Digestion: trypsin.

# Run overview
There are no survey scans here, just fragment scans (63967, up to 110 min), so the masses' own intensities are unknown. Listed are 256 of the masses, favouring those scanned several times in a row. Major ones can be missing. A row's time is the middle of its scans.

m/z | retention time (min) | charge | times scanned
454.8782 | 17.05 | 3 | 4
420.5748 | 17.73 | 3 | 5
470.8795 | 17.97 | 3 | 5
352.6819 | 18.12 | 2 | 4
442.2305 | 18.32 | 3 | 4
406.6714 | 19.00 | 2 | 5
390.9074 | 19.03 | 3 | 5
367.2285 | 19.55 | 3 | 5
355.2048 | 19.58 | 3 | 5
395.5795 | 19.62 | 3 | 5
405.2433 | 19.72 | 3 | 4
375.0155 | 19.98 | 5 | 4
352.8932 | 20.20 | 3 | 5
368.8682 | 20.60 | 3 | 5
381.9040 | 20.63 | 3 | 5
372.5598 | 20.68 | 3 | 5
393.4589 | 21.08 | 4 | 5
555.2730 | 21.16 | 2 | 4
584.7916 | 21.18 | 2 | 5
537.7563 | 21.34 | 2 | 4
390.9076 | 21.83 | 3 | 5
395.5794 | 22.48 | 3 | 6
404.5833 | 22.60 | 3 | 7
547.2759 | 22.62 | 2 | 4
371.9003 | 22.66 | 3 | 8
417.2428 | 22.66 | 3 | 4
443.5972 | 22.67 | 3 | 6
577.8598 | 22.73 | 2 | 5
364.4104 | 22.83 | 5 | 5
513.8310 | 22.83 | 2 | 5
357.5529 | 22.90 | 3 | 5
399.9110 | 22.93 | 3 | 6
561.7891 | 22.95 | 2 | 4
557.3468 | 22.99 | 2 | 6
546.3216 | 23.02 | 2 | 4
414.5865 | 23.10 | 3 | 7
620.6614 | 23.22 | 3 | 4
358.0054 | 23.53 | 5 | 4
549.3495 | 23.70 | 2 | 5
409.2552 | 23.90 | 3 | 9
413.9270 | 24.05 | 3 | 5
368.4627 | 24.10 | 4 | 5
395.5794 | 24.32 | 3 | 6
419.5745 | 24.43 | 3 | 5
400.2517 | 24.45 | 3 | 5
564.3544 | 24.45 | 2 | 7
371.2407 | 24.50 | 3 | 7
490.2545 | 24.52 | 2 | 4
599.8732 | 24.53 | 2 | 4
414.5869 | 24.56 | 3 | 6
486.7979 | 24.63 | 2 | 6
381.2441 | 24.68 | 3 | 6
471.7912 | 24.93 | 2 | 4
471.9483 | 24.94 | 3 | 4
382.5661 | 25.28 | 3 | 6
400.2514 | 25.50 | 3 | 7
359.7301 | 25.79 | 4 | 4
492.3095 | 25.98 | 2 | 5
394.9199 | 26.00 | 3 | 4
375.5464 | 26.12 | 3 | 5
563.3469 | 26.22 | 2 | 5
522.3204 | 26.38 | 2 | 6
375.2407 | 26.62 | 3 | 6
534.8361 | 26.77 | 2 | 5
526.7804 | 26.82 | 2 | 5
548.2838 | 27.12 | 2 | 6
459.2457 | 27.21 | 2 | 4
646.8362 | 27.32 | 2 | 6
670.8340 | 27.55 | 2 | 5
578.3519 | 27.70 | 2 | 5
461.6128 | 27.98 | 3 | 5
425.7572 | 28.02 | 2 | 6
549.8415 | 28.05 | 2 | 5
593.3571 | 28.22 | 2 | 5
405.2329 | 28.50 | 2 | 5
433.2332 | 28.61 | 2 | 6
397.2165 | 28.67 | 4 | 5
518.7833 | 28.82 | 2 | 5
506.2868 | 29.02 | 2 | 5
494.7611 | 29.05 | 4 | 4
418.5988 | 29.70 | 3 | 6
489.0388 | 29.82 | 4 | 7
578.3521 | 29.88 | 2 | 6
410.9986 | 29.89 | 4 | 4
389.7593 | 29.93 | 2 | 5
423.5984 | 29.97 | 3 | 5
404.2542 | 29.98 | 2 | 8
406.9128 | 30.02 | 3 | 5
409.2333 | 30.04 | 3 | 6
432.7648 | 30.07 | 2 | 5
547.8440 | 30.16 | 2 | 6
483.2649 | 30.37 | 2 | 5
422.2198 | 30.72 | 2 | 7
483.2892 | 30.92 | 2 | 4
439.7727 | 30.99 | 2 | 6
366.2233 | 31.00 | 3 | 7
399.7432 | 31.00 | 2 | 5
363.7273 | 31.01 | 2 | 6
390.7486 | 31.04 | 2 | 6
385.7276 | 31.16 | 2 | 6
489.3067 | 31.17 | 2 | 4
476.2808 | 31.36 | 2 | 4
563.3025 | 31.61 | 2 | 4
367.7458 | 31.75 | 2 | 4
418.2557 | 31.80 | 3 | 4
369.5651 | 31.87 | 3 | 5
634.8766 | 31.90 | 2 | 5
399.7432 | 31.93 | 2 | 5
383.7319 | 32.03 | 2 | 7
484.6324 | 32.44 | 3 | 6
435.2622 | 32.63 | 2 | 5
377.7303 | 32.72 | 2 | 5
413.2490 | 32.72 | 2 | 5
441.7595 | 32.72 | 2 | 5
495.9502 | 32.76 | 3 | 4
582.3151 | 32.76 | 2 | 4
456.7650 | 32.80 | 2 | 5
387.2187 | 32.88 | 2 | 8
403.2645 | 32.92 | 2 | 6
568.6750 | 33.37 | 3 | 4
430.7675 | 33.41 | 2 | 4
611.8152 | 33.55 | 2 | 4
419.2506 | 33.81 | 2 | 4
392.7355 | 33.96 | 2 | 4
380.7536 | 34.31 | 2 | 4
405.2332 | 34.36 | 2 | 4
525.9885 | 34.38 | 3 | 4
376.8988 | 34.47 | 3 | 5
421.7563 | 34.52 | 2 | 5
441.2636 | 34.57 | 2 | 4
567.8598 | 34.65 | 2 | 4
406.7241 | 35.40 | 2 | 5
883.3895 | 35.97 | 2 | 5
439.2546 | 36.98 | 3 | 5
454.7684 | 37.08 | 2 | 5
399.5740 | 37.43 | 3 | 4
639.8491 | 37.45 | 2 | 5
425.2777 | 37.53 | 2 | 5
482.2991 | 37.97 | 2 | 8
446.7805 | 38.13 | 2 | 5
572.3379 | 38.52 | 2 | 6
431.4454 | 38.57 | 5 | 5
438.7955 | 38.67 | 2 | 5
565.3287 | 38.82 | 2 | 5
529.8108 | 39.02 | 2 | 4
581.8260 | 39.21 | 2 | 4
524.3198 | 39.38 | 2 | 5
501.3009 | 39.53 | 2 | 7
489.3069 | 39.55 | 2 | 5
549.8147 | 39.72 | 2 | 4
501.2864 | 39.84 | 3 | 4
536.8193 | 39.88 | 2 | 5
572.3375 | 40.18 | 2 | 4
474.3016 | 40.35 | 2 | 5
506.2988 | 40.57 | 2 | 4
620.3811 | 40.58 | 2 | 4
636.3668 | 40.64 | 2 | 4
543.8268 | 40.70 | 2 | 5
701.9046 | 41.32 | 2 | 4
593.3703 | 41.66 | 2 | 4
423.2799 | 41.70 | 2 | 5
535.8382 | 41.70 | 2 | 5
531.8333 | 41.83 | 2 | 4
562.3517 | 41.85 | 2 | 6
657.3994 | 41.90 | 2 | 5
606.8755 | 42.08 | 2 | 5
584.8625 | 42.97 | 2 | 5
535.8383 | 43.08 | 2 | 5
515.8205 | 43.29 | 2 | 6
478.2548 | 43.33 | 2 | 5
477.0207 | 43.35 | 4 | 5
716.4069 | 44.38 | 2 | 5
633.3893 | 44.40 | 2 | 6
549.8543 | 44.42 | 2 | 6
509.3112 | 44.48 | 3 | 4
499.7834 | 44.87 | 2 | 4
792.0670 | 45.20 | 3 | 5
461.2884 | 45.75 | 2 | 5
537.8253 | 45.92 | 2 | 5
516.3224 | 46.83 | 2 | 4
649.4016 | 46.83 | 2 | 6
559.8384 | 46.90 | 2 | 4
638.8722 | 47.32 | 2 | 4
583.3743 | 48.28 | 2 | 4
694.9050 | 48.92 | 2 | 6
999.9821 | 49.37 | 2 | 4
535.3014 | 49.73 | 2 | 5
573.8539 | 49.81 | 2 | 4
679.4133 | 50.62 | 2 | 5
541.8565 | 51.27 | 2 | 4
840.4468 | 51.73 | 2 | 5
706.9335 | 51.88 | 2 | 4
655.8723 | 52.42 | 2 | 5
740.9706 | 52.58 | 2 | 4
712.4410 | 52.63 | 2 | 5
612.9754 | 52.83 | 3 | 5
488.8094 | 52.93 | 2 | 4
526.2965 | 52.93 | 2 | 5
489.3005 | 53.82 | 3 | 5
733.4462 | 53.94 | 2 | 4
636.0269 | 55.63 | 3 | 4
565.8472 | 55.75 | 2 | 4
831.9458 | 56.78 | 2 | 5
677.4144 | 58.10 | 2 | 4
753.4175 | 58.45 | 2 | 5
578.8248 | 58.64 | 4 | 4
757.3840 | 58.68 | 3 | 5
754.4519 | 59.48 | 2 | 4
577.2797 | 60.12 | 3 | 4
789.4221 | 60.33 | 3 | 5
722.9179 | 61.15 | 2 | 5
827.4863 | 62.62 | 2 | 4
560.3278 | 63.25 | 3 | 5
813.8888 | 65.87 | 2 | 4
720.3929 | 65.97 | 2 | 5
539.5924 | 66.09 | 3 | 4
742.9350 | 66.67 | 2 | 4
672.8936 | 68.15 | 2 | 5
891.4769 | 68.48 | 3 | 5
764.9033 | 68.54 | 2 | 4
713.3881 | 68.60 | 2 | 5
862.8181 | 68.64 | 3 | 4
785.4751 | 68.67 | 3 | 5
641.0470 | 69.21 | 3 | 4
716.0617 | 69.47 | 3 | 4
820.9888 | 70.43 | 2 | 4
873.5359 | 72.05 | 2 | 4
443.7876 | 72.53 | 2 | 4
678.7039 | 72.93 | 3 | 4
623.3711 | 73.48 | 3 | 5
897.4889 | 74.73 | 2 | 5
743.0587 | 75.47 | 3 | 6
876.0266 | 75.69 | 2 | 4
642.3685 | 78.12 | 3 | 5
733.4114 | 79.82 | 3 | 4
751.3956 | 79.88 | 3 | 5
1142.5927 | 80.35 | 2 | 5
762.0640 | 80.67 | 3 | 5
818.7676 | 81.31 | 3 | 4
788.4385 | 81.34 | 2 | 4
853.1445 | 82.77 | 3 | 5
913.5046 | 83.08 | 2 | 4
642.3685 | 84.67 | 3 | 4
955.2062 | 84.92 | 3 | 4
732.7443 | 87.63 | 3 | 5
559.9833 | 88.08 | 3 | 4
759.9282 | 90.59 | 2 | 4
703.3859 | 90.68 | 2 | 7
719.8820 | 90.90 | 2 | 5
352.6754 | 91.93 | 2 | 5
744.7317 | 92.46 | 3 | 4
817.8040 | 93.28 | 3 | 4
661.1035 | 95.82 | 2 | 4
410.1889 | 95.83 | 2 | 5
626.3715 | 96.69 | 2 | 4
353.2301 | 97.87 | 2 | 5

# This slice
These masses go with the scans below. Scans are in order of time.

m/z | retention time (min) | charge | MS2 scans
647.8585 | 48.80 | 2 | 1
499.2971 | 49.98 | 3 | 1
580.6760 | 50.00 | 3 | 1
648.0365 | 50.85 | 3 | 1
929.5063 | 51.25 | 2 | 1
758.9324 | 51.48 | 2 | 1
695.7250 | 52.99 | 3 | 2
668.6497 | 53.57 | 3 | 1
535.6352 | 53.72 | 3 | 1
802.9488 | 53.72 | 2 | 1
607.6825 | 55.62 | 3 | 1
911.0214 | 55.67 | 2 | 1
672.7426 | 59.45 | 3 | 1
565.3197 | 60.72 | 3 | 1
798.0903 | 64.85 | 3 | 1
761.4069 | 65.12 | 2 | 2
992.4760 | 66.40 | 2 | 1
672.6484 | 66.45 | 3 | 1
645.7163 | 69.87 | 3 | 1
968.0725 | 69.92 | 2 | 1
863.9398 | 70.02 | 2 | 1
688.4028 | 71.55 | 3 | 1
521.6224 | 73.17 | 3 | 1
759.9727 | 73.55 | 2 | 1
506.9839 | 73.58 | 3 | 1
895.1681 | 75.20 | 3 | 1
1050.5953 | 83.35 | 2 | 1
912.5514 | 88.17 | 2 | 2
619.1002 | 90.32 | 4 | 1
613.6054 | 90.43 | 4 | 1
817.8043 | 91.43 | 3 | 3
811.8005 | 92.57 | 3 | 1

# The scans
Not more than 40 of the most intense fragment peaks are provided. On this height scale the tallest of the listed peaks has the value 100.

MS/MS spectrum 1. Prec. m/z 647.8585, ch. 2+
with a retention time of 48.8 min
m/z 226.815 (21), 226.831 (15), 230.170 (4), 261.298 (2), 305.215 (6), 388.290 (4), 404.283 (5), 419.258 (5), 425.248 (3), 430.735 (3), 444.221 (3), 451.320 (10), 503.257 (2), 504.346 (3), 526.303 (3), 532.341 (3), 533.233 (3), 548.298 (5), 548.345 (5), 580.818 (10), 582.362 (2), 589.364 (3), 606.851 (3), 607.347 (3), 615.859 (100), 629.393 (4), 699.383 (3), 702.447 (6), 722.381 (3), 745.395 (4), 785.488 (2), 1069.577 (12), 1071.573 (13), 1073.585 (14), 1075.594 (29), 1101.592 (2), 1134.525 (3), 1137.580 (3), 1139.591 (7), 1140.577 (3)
Peak identities:
305.215	intact tag
419.258	b1
504.346	a2
532.341	b2
589.364	b3
615.859	p-CH4SO^2+
699.383	y7-CH4SO
702.447	b4
785.488	b5-CH4SO
Peptide call: [+304.2071]-NLGLM[+15.9949]AAER (confidence 0.65) / [+304.2071]-NIGLM[+15.9949]AAER (confidence 0.25)

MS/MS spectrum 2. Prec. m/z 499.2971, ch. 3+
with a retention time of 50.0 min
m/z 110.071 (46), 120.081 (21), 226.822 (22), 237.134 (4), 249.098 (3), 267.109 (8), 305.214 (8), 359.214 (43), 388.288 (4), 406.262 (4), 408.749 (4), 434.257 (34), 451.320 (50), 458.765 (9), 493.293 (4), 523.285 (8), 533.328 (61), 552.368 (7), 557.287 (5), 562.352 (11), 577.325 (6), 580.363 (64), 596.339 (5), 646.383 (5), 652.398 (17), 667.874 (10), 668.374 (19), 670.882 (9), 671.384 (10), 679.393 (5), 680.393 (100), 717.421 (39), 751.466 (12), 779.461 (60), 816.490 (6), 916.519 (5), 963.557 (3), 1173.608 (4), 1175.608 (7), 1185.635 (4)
Peak identities:
110.071	immonium H
120.081	immonium F
237.134	internal VH
249.098	internal HE-H2O
267.109	internal HE
305.214	intact tag
359.214	y3^2+
406.262	a1
408.749	y4^2+
434.257	b1
451.320	y1
458.765	b5^2+
493.293	p-H2O^3+
523.285	b6^2+
533.328	b2
562.352	y2-H2O
580.363	y2
652.398	a3
680.393	b3
717.421	y3
751.466	a4
779.461	b4
816.490	y4
916.519	b5
963.557	y5
Peptide call: [+304.2071]-EVFVHEK[+304.2071] (confidence 0.99)

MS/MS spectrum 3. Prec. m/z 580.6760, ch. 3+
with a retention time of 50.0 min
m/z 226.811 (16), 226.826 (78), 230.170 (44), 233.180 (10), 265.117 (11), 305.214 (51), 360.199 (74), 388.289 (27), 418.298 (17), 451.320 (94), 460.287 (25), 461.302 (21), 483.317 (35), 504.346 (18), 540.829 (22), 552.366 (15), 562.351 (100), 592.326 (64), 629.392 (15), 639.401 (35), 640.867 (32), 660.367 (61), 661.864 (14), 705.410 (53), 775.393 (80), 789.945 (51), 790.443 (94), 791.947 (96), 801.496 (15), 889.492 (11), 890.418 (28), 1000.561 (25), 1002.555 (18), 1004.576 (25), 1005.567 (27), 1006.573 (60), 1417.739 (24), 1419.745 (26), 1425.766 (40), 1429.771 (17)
Peak identities:
305.214	intact tag
418.298	b1
460.287	y4
483.317	b3^2+
540.829	b4^2+
640.867	b6^2+
660.367	y6
661.864	y9^2+
775.393	y7
890.418	y8
Peptide call: [+304.2071]-IK[+304.2071]N[+0.9840]DAELTAR (confidence 0.99)

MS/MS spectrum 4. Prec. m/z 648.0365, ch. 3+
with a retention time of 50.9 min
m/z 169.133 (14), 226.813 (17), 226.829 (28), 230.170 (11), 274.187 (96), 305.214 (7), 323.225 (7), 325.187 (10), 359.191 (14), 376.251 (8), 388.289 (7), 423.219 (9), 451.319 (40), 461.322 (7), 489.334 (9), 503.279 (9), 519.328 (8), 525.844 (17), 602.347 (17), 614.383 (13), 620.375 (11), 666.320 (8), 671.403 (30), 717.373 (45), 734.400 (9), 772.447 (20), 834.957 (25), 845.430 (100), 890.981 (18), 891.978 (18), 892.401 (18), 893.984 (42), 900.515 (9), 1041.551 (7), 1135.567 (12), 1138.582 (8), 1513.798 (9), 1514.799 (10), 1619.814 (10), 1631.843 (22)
Peak identities:
274.187	y2
305.214	intact tag
376.251	b1
461.322	b3^2+
489.334	b2
525.844	b4^2+
666.320	y5
834.957	b9^2+
Peptide call: [+304.2071]-ALK[+304.2071]EPENYDVR (confidence 0.98)

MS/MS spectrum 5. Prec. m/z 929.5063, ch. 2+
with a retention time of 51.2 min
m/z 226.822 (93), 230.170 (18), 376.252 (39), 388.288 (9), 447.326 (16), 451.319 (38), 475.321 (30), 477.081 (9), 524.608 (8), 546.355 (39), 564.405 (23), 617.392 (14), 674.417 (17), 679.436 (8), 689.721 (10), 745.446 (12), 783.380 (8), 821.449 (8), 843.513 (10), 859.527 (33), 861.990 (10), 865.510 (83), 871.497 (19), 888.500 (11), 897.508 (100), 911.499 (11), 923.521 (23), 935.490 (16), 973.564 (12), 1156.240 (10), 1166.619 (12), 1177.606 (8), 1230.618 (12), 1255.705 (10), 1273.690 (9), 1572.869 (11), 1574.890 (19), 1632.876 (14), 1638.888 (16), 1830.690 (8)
Peak identities:
376.252	b1
447.326	a2
451.319	y1
475.321	b2
546.355	b3
564.405	y2
617.392	b4
674.417	b5
679.436	y3
821.449	b6
871.497	b7-CH4SO
897.508	p-CH4SO^2+
923.521	y5
935.490	b7
973.564	y6-CH4SO
1230.618	b10-CH4SO
Peptide call: [+304.2071]-AVAAGM[+15.9949]NPM[+15.9949]DLK[+304.2071] (confidence 0.99)

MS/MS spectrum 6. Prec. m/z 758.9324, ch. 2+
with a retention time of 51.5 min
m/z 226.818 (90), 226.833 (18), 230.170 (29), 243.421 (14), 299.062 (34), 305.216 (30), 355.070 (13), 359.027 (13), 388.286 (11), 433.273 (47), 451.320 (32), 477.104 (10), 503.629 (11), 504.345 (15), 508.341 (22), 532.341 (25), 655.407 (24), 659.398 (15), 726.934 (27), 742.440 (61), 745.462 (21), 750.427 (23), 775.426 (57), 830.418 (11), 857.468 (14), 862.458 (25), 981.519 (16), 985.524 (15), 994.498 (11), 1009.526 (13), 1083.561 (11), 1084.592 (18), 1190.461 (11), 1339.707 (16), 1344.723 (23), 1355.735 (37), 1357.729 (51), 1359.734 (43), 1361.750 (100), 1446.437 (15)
Peak identities:
305.216	intact tag
433.273	b1
451.320	y1
504.345	a2
508.341	y2
532.341	b2
655.407	y3
742.440	y4
750.427	p-NH3^2+
775.426	b4
857.468	y5
862.458	b5
985.524	y6
1009.526	b6
1084.592	y7
Peptide call: [+304.2071]-QVQDSFGK[+304.2071] (confidence 0.99)

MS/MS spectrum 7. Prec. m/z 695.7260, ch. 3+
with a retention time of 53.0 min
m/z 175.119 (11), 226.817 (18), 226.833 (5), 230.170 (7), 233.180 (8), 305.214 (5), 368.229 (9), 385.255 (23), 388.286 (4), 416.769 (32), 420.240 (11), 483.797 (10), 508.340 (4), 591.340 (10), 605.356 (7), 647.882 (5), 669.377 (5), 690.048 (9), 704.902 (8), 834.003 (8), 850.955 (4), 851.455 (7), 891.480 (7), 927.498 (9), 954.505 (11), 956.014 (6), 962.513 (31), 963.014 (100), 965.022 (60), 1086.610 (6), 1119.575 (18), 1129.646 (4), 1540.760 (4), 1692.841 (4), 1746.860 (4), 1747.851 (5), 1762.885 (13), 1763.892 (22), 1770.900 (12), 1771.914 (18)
Peak identities:
175.119	y1
305.214	intact tag
368.229	y3-NH3
385.255	y3
483.797	b4^2+
591.340	b6^2+
605.356	internal GK[+304.2071]D
647.882	b7^2+
690.048	p-NH3^3+
704.902	b8^2+
850.955	b10^2+
851.455	b10^2+ isotope
956.014	b12^2+
1119.575	y9
Peptide call: [+304.2071]-GGK[+304.2071]DTNLNYEPLR (confidence 0.99)

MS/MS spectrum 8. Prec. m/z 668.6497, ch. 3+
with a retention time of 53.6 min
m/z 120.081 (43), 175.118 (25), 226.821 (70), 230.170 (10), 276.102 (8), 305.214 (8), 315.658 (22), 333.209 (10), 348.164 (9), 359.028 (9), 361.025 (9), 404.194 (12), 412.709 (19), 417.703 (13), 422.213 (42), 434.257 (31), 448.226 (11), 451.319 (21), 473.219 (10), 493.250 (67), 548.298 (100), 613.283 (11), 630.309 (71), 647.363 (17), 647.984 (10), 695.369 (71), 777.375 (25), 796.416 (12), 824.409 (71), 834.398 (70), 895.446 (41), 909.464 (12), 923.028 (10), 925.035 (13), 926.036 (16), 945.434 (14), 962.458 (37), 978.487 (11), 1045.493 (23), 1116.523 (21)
Peak identities:
120.081	immonium F
175.118	y1
276.102	internal M[+15.9949]Q
305.214	intact tag
315.658	y5^2+
348.164	y2-NH3
417.703	y7^2+
422.213	y3
434.257	b1
473.219	y8-NH3^2+
493.250	y4
548.298	b2
613.283	y5-NH3
630.309	y5
695.369	b3
777.375	y6
796.416	a4
824.409	b4
834.398	y7
895.446	b5
945.434	y8-NH3
962.458	y8
978.487	b6-CH4SO
1045.493	y9-CH4SO
1116.523	y10-CH4SO
Peptide call: [+304.2071]-ENFEAM[+15.9949]QGFHAGW[+3.9949]R (confidence 0.90)

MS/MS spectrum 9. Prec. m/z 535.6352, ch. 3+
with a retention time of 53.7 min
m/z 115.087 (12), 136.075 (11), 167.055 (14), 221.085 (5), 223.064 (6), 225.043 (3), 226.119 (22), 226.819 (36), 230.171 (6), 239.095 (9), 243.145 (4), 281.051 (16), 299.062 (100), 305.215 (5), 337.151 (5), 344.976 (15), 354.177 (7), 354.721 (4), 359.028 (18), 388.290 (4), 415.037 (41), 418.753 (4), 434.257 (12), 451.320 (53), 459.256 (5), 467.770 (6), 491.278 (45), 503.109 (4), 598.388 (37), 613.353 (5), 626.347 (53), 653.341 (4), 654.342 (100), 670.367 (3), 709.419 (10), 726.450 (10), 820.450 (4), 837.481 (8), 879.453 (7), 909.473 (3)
Peak identities:
136.075	immonium Y
226.119	internal PQ
305.215	intact tag
354.177	internal PQQ
434.257	b1
451.320	y1
467.770	y5-NH3^2+
491.278	b2
598.388	y2
626.347	a3
654.342	b3
709.419	y3-NH3
726.450	y3
837.481	y4-NH3
879.453	b5
Peptide call: [+304.2071]-EGYPQQFK[+304.2071] (confidence 0.99)

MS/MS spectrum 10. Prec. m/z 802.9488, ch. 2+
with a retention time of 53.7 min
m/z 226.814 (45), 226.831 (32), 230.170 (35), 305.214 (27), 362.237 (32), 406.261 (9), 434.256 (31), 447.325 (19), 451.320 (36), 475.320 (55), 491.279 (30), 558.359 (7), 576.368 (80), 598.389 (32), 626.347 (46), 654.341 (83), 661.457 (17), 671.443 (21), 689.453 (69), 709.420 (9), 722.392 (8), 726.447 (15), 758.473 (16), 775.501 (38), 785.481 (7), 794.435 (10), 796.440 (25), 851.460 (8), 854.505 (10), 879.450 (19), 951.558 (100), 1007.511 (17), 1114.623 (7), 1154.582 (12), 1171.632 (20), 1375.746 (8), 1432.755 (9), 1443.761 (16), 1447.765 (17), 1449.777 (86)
The same neutral mass as scan 9, in a different charge state and at about the same time. Shared peaks include scan 9's b1, b2, b3, b5, y1, y2 and y3.
Peak identities:
305.214	intact tag
406.261	a1
434.256	b1
451.320	y1
491.279	b2
598.389	y2
626.347	a3
654.341	b3
709.420	y3-NH3
726.447	y3
794.435	p-NH3^2+
851.460	a5
854.505	y4
879.450	b5
951.558	y5
1007.511	b6
1114.623	y6
1154.582	b7
1171.632	y7
Peptide call: [+304.2071]-EGYPQQFK[+304.2071] (confidence 0.99)

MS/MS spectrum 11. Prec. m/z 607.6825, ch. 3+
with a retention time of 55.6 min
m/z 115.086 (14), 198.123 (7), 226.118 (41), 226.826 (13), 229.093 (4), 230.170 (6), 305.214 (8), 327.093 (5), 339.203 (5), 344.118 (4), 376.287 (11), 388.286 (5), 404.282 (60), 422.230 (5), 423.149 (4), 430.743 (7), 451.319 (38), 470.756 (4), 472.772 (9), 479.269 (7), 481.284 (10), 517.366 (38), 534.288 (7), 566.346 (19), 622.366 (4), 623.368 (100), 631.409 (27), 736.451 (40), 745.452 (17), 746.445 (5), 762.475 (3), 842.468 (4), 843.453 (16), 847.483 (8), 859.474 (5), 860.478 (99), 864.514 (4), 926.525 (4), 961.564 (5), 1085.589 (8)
Peak identities:
198.123	internal PQ-CO
226.118	internal PQ
229.093	internal NN
305.214	intact tag
339.203	internal PQI
344.118	internal NND
376.287	a1
404.282	b1
451.319	y1
472.772	y6-NH3^2+
481.284	y6^2+
517.366	b2
566.346	y2
623.368	y3
631.409	b3
736.451	y4
745.452	b4
842.468	b5-H2O
843.453	b5-NH3
847.483	y5-NH3
860.478	b5
864.514	y5
961.564	y6
1085.589	b7
Peptide call: [+304.2071]-VINNDPQIGDK[+304.2071] (confidence 0.99)

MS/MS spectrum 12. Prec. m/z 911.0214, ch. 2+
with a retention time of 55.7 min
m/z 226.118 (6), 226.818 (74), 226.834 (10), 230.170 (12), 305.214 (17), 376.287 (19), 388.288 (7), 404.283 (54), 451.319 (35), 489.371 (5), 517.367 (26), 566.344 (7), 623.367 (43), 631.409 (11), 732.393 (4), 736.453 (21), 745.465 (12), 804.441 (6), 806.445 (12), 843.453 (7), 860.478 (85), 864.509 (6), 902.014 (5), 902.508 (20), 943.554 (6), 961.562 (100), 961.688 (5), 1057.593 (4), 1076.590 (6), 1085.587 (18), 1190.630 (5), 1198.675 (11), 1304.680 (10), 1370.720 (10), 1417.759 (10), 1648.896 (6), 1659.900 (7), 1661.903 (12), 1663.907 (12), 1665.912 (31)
The same neutral mass as scan 11, in a different charge state and at about the same time. The peaks in common include that scan's b5, b7, y1, y2, y3, y4, y5 and y6.
Peak identities:
226.118	internal PQ
305.214	intact tag
376.287	a1
404.283	b1
451.319	y1
489.371	a2
517.367	b2
566.344	y2
623.367	y3
631.409	b3
736.453	y4
843.453	b5-NH3
860.478	b5
864.509	y5
902.014	p-H2O^2+
902.508	p-NH3^2+
943.554	y6-H2O
961.562	y6
1057.593	a7
1076.590	y7
1085.587	b7
1190.630	y8
1198.675	b8
1304.680	y9
1370.720	b10
1417.759	y10
Peptide call: [+304.2071]-VINNDPQIGDK[+304.2071] (confidence 0.99)

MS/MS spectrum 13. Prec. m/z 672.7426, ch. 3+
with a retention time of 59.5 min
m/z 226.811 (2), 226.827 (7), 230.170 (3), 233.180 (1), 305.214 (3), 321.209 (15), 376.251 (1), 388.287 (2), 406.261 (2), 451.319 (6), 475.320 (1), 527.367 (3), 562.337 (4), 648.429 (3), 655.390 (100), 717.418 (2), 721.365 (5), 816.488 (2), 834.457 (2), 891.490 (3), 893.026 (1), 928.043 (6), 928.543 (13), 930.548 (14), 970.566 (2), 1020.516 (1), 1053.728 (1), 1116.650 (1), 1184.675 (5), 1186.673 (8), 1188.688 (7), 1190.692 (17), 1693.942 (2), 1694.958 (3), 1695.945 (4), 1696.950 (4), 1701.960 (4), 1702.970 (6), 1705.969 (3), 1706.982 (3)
Peak identities:
305.214	intact tag
406.261	b1
451.319	y1
527.367	y4^2+
648.429	y6^2+
721.365	b4
834.457	b5
1020.516	b7
1053.728	y4
Peptide call: [+304.2071]-TEADLEGLK[+304.2071]K[+304.2071] (confidence 0.90)

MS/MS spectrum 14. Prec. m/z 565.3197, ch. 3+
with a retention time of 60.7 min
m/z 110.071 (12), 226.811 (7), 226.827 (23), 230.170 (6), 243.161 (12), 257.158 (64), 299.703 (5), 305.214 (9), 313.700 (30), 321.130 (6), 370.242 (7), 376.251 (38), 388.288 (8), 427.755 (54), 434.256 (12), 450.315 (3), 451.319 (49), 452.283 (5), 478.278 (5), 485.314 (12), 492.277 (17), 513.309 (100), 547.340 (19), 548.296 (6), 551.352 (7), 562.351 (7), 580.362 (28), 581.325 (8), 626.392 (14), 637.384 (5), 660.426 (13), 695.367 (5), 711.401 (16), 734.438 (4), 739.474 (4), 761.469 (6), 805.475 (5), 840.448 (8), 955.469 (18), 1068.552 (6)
Peak identities: no assignments
Peptide call: no reliable match

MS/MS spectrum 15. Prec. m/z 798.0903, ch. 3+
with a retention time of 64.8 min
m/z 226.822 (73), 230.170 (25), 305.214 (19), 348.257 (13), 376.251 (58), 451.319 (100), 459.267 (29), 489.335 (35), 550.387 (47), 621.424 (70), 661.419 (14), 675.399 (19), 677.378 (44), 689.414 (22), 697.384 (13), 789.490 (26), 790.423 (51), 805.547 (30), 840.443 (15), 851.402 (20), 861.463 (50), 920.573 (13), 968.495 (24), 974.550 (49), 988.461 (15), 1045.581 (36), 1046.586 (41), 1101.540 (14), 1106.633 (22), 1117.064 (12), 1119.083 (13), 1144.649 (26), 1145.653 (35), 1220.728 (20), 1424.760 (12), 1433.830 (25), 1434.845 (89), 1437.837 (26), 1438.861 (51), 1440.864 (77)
Peak identities:
305.214	intact tag
459.267	y5
677.378	b4
840.443	b5
851.402	y8
968.495	b6
988.461	y9
1101.540	y10
1424.760	y13
Peptide call: [+304.2071]-TAAEYQPLIIHYNN[+0.9840]GGAVR (confidence 0.85)

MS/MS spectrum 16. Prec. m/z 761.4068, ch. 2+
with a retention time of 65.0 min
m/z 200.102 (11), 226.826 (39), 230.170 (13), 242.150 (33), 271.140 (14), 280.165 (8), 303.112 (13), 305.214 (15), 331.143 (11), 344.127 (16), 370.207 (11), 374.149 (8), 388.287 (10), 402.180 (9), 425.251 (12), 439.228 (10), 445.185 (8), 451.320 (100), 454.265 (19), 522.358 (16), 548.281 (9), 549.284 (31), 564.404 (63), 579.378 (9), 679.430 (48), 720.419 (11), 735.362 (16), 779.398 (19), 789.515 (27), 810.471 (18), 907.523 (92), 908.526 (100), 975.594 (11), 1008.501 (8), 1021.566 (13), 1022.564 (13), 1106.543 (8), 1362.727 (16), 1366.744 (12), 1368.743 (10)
Against scan 5, this peptide measures about 336.20 Da lighter. The peaks in common include scan 5's y1, y2 and y3.
Peak identities:
200.102	internal AAG
242.150	b3
303.112	internal GMN
305.214	intact tag
331.143	internal AAGM
344.127	internal PMD
370.207	b5
374.149	internal AGMN
451.320	y1
564.404	y2
679.430	y3
810.471	y4
907.523	y5
908.526	y5 isotope
1021.566	y6
1022.564	y6 isotope
Peptide call: AVAAGMNPMDLK[+304.2071] (confidence 0.99)

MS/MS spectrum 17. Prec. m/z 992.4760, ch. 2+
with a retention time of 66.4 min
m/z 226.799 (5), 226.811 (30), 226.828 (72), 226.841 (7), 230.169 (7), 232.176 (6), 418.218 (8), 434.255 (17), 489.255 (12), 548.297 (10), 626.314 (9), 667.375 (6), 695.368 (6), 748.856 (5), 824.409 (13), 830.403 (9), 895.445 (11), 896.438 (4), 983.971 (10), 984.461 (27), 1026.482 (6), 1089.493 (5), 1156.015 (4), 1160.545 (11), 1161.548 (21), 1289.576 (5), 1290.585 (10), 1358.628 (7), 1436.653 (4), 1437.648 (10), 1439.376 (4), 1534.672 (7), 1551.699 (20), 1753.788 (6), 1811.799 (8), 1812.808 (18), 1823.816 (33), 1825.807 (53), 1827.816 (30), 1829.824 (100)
Compared with scan 8, this peptide measures about 19.99 Da lighter. The peaks in common include scan 8's b1, b2, b3, b4 and b5.
Peak identities:
418.218	y3
434.255	b1
489.255	y4
548.297	b2
626.314	y5
667.375	a3
695.368	b3
824.409	b4
830.403	y7
895.445	b5
1026.482	b6
1089.493	y9
1160.545	y10
1289.576	y11
1358.628	b9
1436.653	y12
Peptide call: [+304.2071]-ENFEAMQGFHAGWR (confidence 0.99)

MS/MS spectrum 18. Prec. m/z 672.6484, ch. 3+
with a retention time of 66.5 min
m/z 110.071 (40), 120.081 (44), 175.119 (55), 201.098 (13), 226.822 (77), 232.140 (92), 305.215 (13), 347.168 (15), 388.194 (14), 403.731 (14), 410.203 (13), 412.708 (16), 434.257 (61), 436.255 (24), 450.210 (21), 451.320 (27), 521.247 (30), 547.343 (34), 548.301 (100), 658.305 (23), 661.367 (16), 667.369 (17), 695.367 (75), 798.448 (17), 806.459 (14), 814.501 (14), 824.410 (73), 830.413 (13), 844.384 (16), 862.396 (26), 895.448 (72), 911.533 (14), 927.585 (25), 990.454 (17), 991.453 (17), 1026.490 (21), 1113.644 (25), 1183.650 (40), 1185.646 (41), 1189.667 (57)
Against scan 17, this peptide measures about 31.99 Da heavier. Shared peaks include that scan's b1, b2, b3, b4, b5 and b6. Shifted by that mass: that scan's y3 to 450.210, y4 to 521.247, y5 to 658.305, y7 to 862.396.
Peak identities:
110.071	immonium H
120.081	immonium F
175.119	y1
305.215	intact tag
434.257	b1
450.210	y3
521.247	y4
548.301	b2
658.305	y5
667.369	a3
695.367	b3
824.410	b4
862.396	y7
895.448	b5
990.454	y8
991.453	y8 isotope
1026.490	b6
Peptide call: [+304.2071]-ENFEAMQGFHAGW[+31.9898]R (confidence 0.90)

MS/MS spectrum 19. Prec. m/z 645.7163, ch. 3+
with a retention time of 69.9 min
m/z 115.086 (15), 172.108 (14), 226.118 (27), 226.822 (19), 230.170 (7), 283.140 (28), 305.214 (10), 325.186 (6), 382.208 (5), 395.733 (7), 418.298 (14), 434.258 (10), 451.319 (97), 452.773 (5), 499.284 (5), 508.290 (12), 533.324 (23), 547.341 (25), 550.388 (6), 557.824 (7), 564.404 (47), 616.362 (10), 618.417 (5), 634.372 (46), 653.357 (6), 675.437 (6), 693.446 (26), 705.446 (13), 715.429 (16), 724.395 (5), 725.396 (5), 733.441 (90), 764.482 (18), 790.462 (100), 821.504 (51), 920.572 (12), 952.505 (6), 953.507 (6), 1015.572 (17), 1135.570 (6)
Peak identities:
226.118	internal PQ
283.140	internal GPQ
305.214	intact tag
325.186	internal PQV
382.208	internal VGPQ
418.298	b1
451.319	y1
533.324	b2
564.404	y2
616.362	b3-H2O
634.372	b3
675.437	y3-H2O
693.446	y3
705.446	a4
715.429	b4-H2O
733.441	b4
764.482	y4
790.462	b5
821.504	y5
920.572	y6
1015.572	b7
Peptide call: [+304.2071]-IDTVGPQVGAELK[+304.2071] (confidence 0.99)

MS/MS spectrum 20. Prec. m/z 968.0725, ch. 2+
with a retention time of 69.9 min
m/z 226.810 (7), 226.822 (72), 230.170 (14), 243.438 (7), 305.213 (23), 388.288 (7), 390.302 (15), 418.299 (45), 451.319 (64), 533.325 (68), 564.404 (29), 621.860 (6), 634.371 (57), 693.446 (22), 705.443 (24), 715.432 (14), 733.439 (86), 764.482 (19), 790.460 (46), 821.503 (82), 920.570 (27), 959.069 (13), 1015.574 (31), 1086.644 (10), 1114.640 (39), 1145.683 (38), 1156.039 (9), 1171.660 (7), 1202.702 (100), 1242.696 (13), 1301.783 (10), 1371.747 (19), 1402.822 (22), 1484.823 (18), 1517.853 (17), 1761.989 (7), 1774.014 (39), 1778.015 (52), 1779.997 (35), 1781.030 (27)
The same neutral mass as scan 19, in a different charge state and at about the same time. The peaks in common include that scan's b5, b7, y1, y2, y3, y4, y5 and y6.
Peak identities:
305.213	intact tag
390.302	a1
418.299	b1
451.319	y1
533.325	b2
564.404	y2
634.371	b3
693.446	y3
705.443	a4
715.432	b4-H2O
733.439	b4
764.482	y4
790.460	b5
821.503	y5
920.570	y6
959.069	p-H2O^2+
1015.574	b7
1086.644	a8
1114.640	b8
1145.683	y8
1171.660	b9
1202.702	y9
1242.696	b10
1301.783	y10
1371.747	b11
1402.822	y11
1484.823	b12
1517.853	y12
Peptide call: [+304.2071]-IDTVGPQVGAELK[+304.2071] (confidence 0.99)

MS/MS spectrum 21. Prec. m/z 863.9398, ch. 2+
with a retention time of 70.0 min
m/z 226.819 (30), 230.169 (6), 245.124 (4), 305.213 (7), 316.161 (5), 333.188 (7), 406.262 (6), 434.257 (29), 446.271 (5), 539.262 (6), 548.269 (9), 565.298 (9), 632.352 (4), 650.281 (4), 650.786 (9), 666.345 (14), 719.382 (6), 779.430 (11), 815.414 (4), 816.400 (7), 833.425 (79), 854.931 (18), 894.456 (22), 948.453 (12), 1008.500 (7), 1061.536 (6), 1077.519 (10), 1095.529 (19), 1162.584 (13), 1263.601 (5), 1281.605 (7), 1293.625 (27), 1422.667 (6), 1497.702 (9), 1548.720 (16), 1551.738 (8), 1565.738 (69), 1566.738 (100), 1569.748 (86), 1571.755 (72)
Peak identities:
245.124	y2-NH3
305.213	intact tag
316.161	y3-NH3
333.188	y3
406.262	a1
434.257	b1
446.271	y4
565.298	b2
632.352	y5
666.345	b3
719.382	y6
779.430	b4
815.414	y7-H2O
816.400	y7-NH3
833.425	y7
854.931	p-H2O^2+
894.456	b5
948.453	y8
1008.500	b6
1061.536	y9
1077.519	b7-H2O
1095.529	b7
1162.584	y10
1263.601	b8-H2O
1281.605	b8
1293.625	y11
Peptide call: [+304.2071]-EMTIDNSWIASR (confidence 0.99)

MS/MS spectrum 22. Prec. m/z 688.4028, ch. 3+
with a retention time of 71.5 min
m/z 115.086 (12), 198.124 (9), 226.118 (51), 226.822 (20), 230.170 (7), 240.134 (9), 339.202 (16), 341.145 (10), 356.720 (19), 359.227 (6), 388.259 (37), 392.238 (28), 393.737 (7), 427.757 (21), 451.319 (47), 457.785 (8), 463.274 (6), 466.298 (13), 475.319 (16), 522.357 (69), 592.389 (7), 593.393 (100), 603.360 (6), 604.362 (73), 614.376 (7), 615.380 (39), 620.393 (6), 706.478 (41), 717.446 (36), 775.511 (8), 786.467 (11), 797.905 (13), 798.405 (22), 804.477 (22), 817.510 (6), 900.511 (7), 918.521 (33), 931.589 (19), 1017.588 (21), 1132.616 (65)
Peak identities:
198.124	internal PQ-CO
226.118	internal PQ
339.202	internal PQI
341.145	internal DPQ
451.319	y1
457.785	y6-NH3^2+
466.298	y6^2+
475.319	b2
522.357	y2
593.393	y3
604.362	b3
706.478	y4
717.446	b4
786.467	b5-H2O
804.477	b5
817.510	y5-NH3
900.511	b6-H2O
918.521	b6
931.589	y6
1017.588	b7
1132.616	b8
Peptide call: [+304.2071]-GLEISNVDPQIAAK[+304.2071] (confidence 0.99)

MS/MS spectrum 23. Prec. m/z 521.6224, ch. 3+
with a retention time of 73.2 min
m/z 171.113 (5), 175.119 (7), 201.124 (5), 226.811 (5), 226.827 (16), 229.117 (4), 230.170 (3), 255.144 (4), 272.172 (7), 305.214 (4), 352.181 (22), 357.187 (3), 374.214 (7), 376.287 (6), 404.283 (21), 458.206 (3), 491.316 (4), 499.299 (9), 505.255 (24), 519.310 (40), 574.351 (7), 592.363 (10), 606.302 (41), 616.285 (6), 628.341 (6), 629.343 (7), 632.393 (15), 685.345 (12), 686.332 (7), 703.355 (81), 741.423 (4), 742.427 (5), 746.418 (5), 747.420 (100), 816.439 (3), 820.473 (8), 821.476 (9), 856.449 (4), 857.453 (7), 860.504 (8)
Peak identities:
175.119	y1
201.124	internal DL-CO
229.117	internal DL
305.214	intact tag
352.181	y6^2+
357.187	y3-NH3
374.214	y3
376.287	a1
404.283	b1
458.206	internal PTMQ
491.316	a2
505.255	y4
519.310	b2
606.302	y5
632.393	b3
685.345	y6-H2O
686.332	y6-NH3
703.355	y6
747.420	b4
816.439	y7
860.504	b5
Peptide call: [+304.2071]-VDLDLPTMQAR (confidence 0.99)
Another precursor seems to contribute: [+304.2071]-VSTLDLENLPR (3+, m/z 520.97): y2 272.172, y4 499.299, b3 592.363, y5 628.341, y6 741.423, b5 820.473, y7 856.449

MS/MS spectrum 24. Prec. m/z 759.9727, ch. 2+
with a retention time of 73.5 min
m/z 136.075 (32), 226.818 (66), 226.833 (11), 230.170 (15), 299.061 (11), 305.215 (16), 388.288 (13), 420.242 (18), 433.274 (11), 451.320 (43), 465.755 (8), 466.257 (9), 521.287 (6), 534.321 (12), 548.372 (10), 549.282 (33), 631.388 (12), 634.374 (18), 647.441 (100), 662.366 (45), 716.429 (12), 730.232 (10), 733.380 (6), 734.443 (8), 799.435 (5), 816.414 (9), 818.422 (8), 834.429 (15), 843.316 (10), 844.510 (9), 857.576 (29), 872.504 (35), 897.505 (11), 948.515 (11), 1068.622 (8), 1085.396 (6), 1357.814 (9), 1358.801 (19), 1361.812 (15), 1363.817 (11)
Peak identities:
305.215	intact tag
420.242	b1
451.320	y1
521.287	a2
549.282	b2
634.374	a3
647.441	y3
662.366	b3
844.510	a5
857.576	y5
872.504	b5
1068.622	b7
Peptide call: [+304.2071]-DELPIPVK[+304.2071] (confidence 0.90)

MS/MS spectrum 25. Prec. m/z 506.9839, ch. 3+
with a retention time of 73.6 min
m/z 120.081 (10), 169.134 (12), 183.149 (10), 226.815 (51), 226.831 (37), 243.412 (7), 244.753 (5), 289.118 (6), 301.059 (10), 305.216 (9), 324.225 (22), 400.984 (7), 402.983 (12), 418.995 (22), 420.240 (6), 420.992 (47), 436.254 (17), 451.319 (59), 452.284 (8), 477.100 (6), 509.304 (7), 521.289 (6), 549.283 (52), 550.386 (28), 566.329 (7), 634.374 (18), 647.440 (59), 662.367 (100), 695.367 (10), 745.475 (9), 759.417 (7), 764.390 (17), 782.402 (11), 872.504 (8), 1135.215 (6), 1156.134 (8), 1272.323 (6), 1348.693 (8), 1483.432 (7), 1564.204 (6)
The same neutral mass as scan 24, at another charge and at about the same time. The peaks in common include scan 24's b1, b2, b3, b5, y1 and y3.
Peak identities:
305.216	intact tag
324.225	y3^2+
420.240	b1
451.319	y1
521.289	a2
549.283	b2
550.386	y2
634.374	a3
647.440	y3
662.367	b3
759.417	b4
872.504	b5
Peptide call: [+304.2071]-DELPIPVK[+304.2071] (confidence 0.99)

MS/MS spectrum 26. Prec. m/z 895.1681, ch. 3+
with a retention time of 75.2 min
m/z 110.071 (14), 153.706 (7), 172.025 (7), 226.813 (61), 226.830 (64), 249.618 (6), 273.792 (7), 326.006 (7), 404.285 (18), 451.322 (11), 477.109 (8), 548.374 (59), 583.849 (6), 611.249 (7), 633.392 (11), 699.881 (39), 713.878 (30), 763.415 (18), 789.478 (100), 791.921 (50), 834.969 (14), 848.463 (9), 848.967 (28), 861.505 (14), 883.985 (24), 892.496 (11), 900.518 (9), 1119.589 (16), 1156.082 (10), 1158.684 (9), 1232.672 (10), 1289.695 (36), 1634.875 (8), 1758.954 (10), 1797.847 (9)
Peak identities:
110.071	immonium H
404.285	b1
451.322	y1
548.374	y2
633.392	b3
713.878	b10^2+
763.415	b11^2+
789.478	y5
791.921	b12^2+
848.463	b13^2+
861.505	b5
883.985	b14^2+
900.518	y6-NH3
1119.589	b7
1158.684	y9
1232.672	b8
1289.695	b9
Peptide call: [+304.2071]-VTQLDEELGHVGLAQPGSPK[+304.2071] (confidence 0.99)

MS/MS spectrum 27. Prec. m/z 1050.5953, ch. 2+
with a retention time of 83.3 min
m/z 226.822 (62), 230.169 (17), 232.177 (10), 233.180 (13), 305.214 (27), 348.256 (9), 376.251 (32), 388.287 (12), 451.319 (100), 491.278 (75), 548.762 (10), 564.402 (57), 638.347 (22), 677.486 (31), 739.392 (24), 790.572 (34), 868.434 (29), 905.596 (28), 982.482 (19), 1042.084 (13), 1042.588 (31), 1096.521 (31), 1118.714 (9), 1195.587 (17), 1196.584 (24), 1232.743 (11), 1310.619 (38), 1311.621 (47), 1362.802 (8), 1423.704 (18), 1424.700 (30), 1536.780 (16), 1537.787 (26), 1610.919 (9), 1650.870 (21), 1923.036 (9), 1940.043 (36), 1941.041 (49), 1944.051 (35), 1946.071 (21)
Peak identities:
305.214	intact tag
348.256	a1
376.251	b1
451.319	y1
491.278	b2
564.402	y2
638.347	b3
677.486	y3
739.392	b4
790.572	y4
868.434	b5
905.596	y5
982.482	b6
1042.084	p-NH3^2+
1042.588	p-NH3^2+ isotope
1096.521	b7
1118.714	y7
1195.587	b8
1196.584	b8 isotope
1232.743	y8
1310.619	b9
1311.621	b9 isotope
1423.704	b10
1424.700	b10 isotope
1536.780	b11
1537.787	b11 isotope
Peptide call: [+304.2071]-ADFTENNVDLLLK[+304.2071] (confidence 0.99)

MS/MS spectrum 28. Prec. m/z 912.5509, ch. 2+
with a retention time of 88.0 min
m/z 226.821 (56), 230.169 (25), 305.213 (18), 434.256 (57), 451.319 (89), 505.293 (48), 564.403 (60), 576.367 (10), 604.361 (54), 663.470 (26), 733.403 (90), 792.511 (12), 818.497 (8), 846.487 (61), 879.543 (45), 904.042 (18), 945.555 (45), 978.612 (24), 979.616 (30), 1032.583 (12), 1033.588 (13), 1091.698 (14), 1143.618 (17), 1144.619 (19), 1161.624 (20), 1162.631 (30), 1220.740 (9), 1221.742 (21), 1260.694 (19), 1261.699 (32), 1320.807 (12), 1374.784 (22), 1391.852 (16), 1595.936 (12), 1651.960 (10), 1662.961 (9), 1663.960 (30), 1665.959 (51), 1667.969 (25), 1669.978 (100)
Peak identities:
305.213	intact tag
434.256	b1
451.319	y1
505.293	b2
564.403	y2
576.367	a3
604.361	b3
663.470	y3
733.403	b4
792.511	y4
818.497	a5
846.487	b5
879.543	y5
904.042	p-NH3^2+
945.555	b6
978.612	y6
1032.583	b7
1033.588	b7 isotope
1091.698	y7
1143.618	b8-H2O
1144.619	b8-H2O isotope
1161.624	b8
1220.740	y8
1260.694	b9
Peptide call: [+304.2071]-EAVEIVSEVLK[+304.2071] (confidence 0.99)

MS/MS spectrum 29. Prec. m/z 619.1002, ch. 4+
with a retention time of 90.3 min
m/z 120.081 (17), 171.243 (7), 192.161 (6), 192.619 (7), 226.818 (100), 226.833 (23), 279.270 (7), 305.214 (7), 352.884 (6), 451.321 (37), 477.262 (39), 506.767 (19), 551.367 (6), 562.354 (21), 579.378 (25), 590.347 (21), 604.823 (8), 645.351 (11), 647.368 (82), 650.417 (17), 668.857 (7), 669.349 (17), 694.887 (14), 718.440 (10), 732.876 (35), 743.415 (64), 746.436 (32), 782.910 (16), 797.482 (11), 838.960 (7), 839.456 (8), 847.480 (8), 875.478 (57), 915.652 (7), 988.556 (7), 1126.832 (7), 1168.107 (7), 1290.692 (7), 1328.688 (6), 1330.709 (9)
Peak identities:
120.081	immonium F
305.214	intact tag
451.321	y1
477.262	b2
562.354	a3
579.378	y2
590.347	b3
645.351	y8^2+
647.368	b4
650.417	y3
694.887	y9^2+
718.440	a5
743.415	y10^2+
746.436	b5
797.482	y4
847.480	a6
875.478	b6
988.556	b7
Peptide call: [+304.2071]-GDLGVEIPVEEVIFAQK[+304.2071], carrying a sodium ion in place of a proton (+21.982 Da) at an undetermined site (confidence 0.90)

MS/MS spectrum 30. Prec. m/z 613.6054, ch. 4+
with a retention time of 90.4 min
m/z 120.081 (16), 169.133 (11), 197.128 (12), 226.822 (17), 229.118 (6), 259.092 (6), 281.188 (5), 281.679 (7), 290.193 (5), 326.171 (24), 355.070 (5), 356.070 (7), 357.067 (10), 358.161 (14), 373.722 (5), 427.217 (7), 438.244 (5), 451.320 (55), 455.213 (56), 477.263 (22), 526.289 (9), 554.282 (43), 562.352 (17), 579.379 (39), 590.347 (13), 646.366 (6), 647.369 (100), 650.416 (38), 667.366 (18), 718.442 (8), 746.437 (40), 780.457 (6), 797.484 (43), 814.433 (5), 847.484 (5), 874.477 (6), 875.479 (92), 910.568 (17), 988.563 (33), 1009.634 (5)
Compared with scan 29, this peptide measures about 21.98 Da lighter. The peaks in common include that scan's b4, b5, b6, b7, y1, y2, y3 and y4.
Peak identities:
120.081	immonium F
169.133	internal PV-CO
197.128	internal PV
229.118	internal DL
259.092	internal EE
281.679	y2-NH3^2+
290.193	y2^2+
326.171	internal PVE
358.161	internal VEE
451.320	y1
455.213	internal PVEE
477.263	b2
554.282	internal PVEEV
562.352	a3
579.379	y2
590.347	b3
647.369	b4
650.416	y3
667.366	internal PVEEVI
718.442	a5
746.437	b5
780.457	y4-NH3
797.484	y4
847.484	a6
875.479	b6
910.568	y5
988.563	b7
1009.634	y6
Peptide call: [+304.2071]-GDLGVEIPVEEVIFAQK[+304.2071] (confidence 0.99)

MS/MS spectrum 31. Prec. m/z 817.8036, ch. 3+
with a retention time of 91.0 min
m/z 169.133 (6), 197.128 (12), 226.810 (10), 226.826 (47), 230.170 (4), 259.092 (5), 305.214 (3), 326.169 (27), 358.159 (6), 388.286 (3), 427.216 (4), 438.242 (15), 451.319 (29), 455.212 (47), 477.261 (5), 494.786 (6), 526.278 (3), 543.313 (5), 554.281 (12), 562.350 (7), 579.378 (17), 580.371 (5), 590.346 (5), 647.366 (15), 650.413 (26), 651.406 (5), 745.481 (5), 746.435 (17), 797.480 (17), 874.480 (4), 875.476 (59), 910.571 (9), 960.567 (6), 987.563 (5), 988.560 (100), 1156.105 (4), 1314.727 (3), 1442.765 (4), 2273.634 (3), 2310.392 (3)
The same neutral mass as scan 30, at another charge. Recurring here: that scan's b5, b6, b7, y1, y2, y3, y4 and y5.
Peak identities:
169.133	internal PV-CO
197.128	internal PV
259.092	internal EE
305.214	intact tag
326.169	internal PVE
358.159	internal VEE
451.319	y1
455.212	internal PVEE
477.261	b2
554.281	internal PVEEV
562.350	a3
579.378	y2
590.346	b3
647.366	b4
650.413	y3
746.435	b5
797.480	y4
875.476	b6
910.571	y5
960.567	a7
988.560	b7
1442.765	b11
Peptide call: [+304.2071]-GDLGVEIPVEEVIFAQK[+304.2071] (confidence 0.99)

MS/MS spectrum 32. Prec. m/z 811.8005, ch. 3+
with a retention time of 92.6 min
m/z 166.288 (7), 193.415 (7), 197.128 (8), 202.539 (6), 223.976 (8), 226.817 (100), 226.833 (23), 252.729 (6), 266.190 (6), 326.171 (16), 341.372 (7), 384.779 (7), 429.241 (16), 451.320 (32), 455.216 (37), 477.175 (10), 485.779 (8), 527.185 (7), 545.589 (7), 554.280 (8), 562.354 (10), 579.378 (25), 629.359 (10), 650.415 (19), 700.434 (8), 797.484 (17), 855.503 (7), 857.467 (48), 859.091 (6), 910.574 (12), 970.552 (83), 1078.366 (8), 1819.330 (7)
Compared with scan 31, the neutral mass is about 18.01 Da lighter. The peaks in common include scan 31's y1, y2, y3, y4 and y5. Shifted by that mass: that scan's b4 to 629.359, b6 to 857.467, b7 to 970.552.
Peak identities:
197.128	internal PV
326.171	internal PVE
451.320	y1
455.216	internal PVEE
554.280	internal PVEEV
562.354	y2-NH3
579.378	y2
629.359	b4
650.415	y3
797.484	y4
857.467	b6
910.574	y5
970.552	b7
Peptide call: [+304.2071]-GD[-18.0106]LGVEIPVEEVIFAQK[+304.2071] (confidence 0.85)

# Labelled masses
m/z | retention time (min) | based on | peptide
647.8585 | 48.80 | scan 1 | [+304.2071]-NLGLM[+15.9949]AAER (I or L uncertain)
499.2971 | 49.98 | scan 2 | [+304.2071]-EVFVHEK[+304.2071]
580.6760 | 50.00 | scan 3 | [+304.2071]-IK[+304.2071]N[+0.9840]DAELTAR
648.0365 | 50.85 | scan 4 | [+304.2071]-ALK[+304.2071]EPENYDVR
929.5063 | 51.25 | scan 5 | [+304.2071]-AVAAGM[+15.9949]NPM[+15.9949]DLK[+304.2071]
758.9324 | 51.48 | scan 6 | [+304.2071]-QVQDSFGK[+304.2071]
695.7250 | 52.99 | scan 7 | [+304.2071]-GGK[+304.2071]DTNLNYEPLR
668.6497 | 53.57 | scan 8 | [+304.2071]-ENFEAM[+15.9949]QGFHAGW[+3.9949]R
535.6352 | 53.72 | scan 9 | [+304.2071]-EGYPQQFK[+304.2071]
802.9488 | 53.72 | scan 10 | [+304.2071]-EGYPQQFK[+304.2071]
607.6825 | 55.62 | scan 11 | [+304.2071]-VINNDPQIGDK[+304.2071]
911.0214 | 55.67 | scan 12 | [+304.2071]-VINNDPQIGDK[+304.2071]
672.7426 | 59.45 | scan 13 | [+304.2071]-TEADLEGLK[+304.2071]K[+304.2071]
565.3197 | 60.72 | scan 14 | unassigned
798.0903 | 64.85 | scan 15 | [+304.2071]-TAAEYQPLIIHYNN[+0.9840]GGAVR
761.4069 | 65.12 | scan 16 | AVAAGMNPMDLK[+304.2071]
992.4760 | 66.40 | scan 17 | [+304.2071]-ENFEAMQGFHAGWR
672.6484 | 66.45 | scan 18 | [+304.2071]-ENFEAMQGFHAGW[+31.9898]R
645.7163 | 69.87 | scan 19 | [+304.2071]-IDTVGPQVGAELK[+304.2071]
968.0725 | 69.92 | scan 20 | [+304.2071]-IDTVGPQVGAELK[+304.2071]
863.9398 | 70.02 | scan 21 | [+304.2071]-EMTIDNSWIASR
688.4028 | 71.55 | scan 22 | [+304.2071]-GLEISNVDPQIAAK[+304.2071]
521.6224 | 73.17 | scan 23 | [+304.2071]-VDLDLPTMQAR
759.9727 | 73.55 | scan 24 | [+304.2071]-DELPIPVK[+304.2071]
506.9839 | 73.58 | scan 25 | [+304.2071]-DELPIPVK[+304.2071]
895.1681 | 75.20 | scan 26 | [+304.2071]-VTQLDEELGHVGLAQPGSPK[+304.2071]
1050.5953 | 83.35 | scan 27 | [+304.2071]-ADFTENNVDLLLK[+304.2071]
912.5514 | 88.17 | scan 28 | [+304.2071]-EAVEIVSEVLK[+304.2071]
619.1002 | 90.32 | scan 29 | [+304.2071]-GDLGVEIPVEEVIFAQK[+304.2071] with a sodium ion in place of a proton (+21.982 Da) (unlocalised)
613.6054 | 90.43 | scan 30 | [+304.2071]-GDLGVEIPVEEVIFAQK[+304.2071]
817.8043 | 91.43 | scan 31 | [+304.2071]-GDLGVEIPVEEVIFAQK[+304.2071]
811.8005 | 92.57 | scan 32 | [+304.2071]-GD[-18.0106]LGVEIPVEEVIFAQK[+304.2071]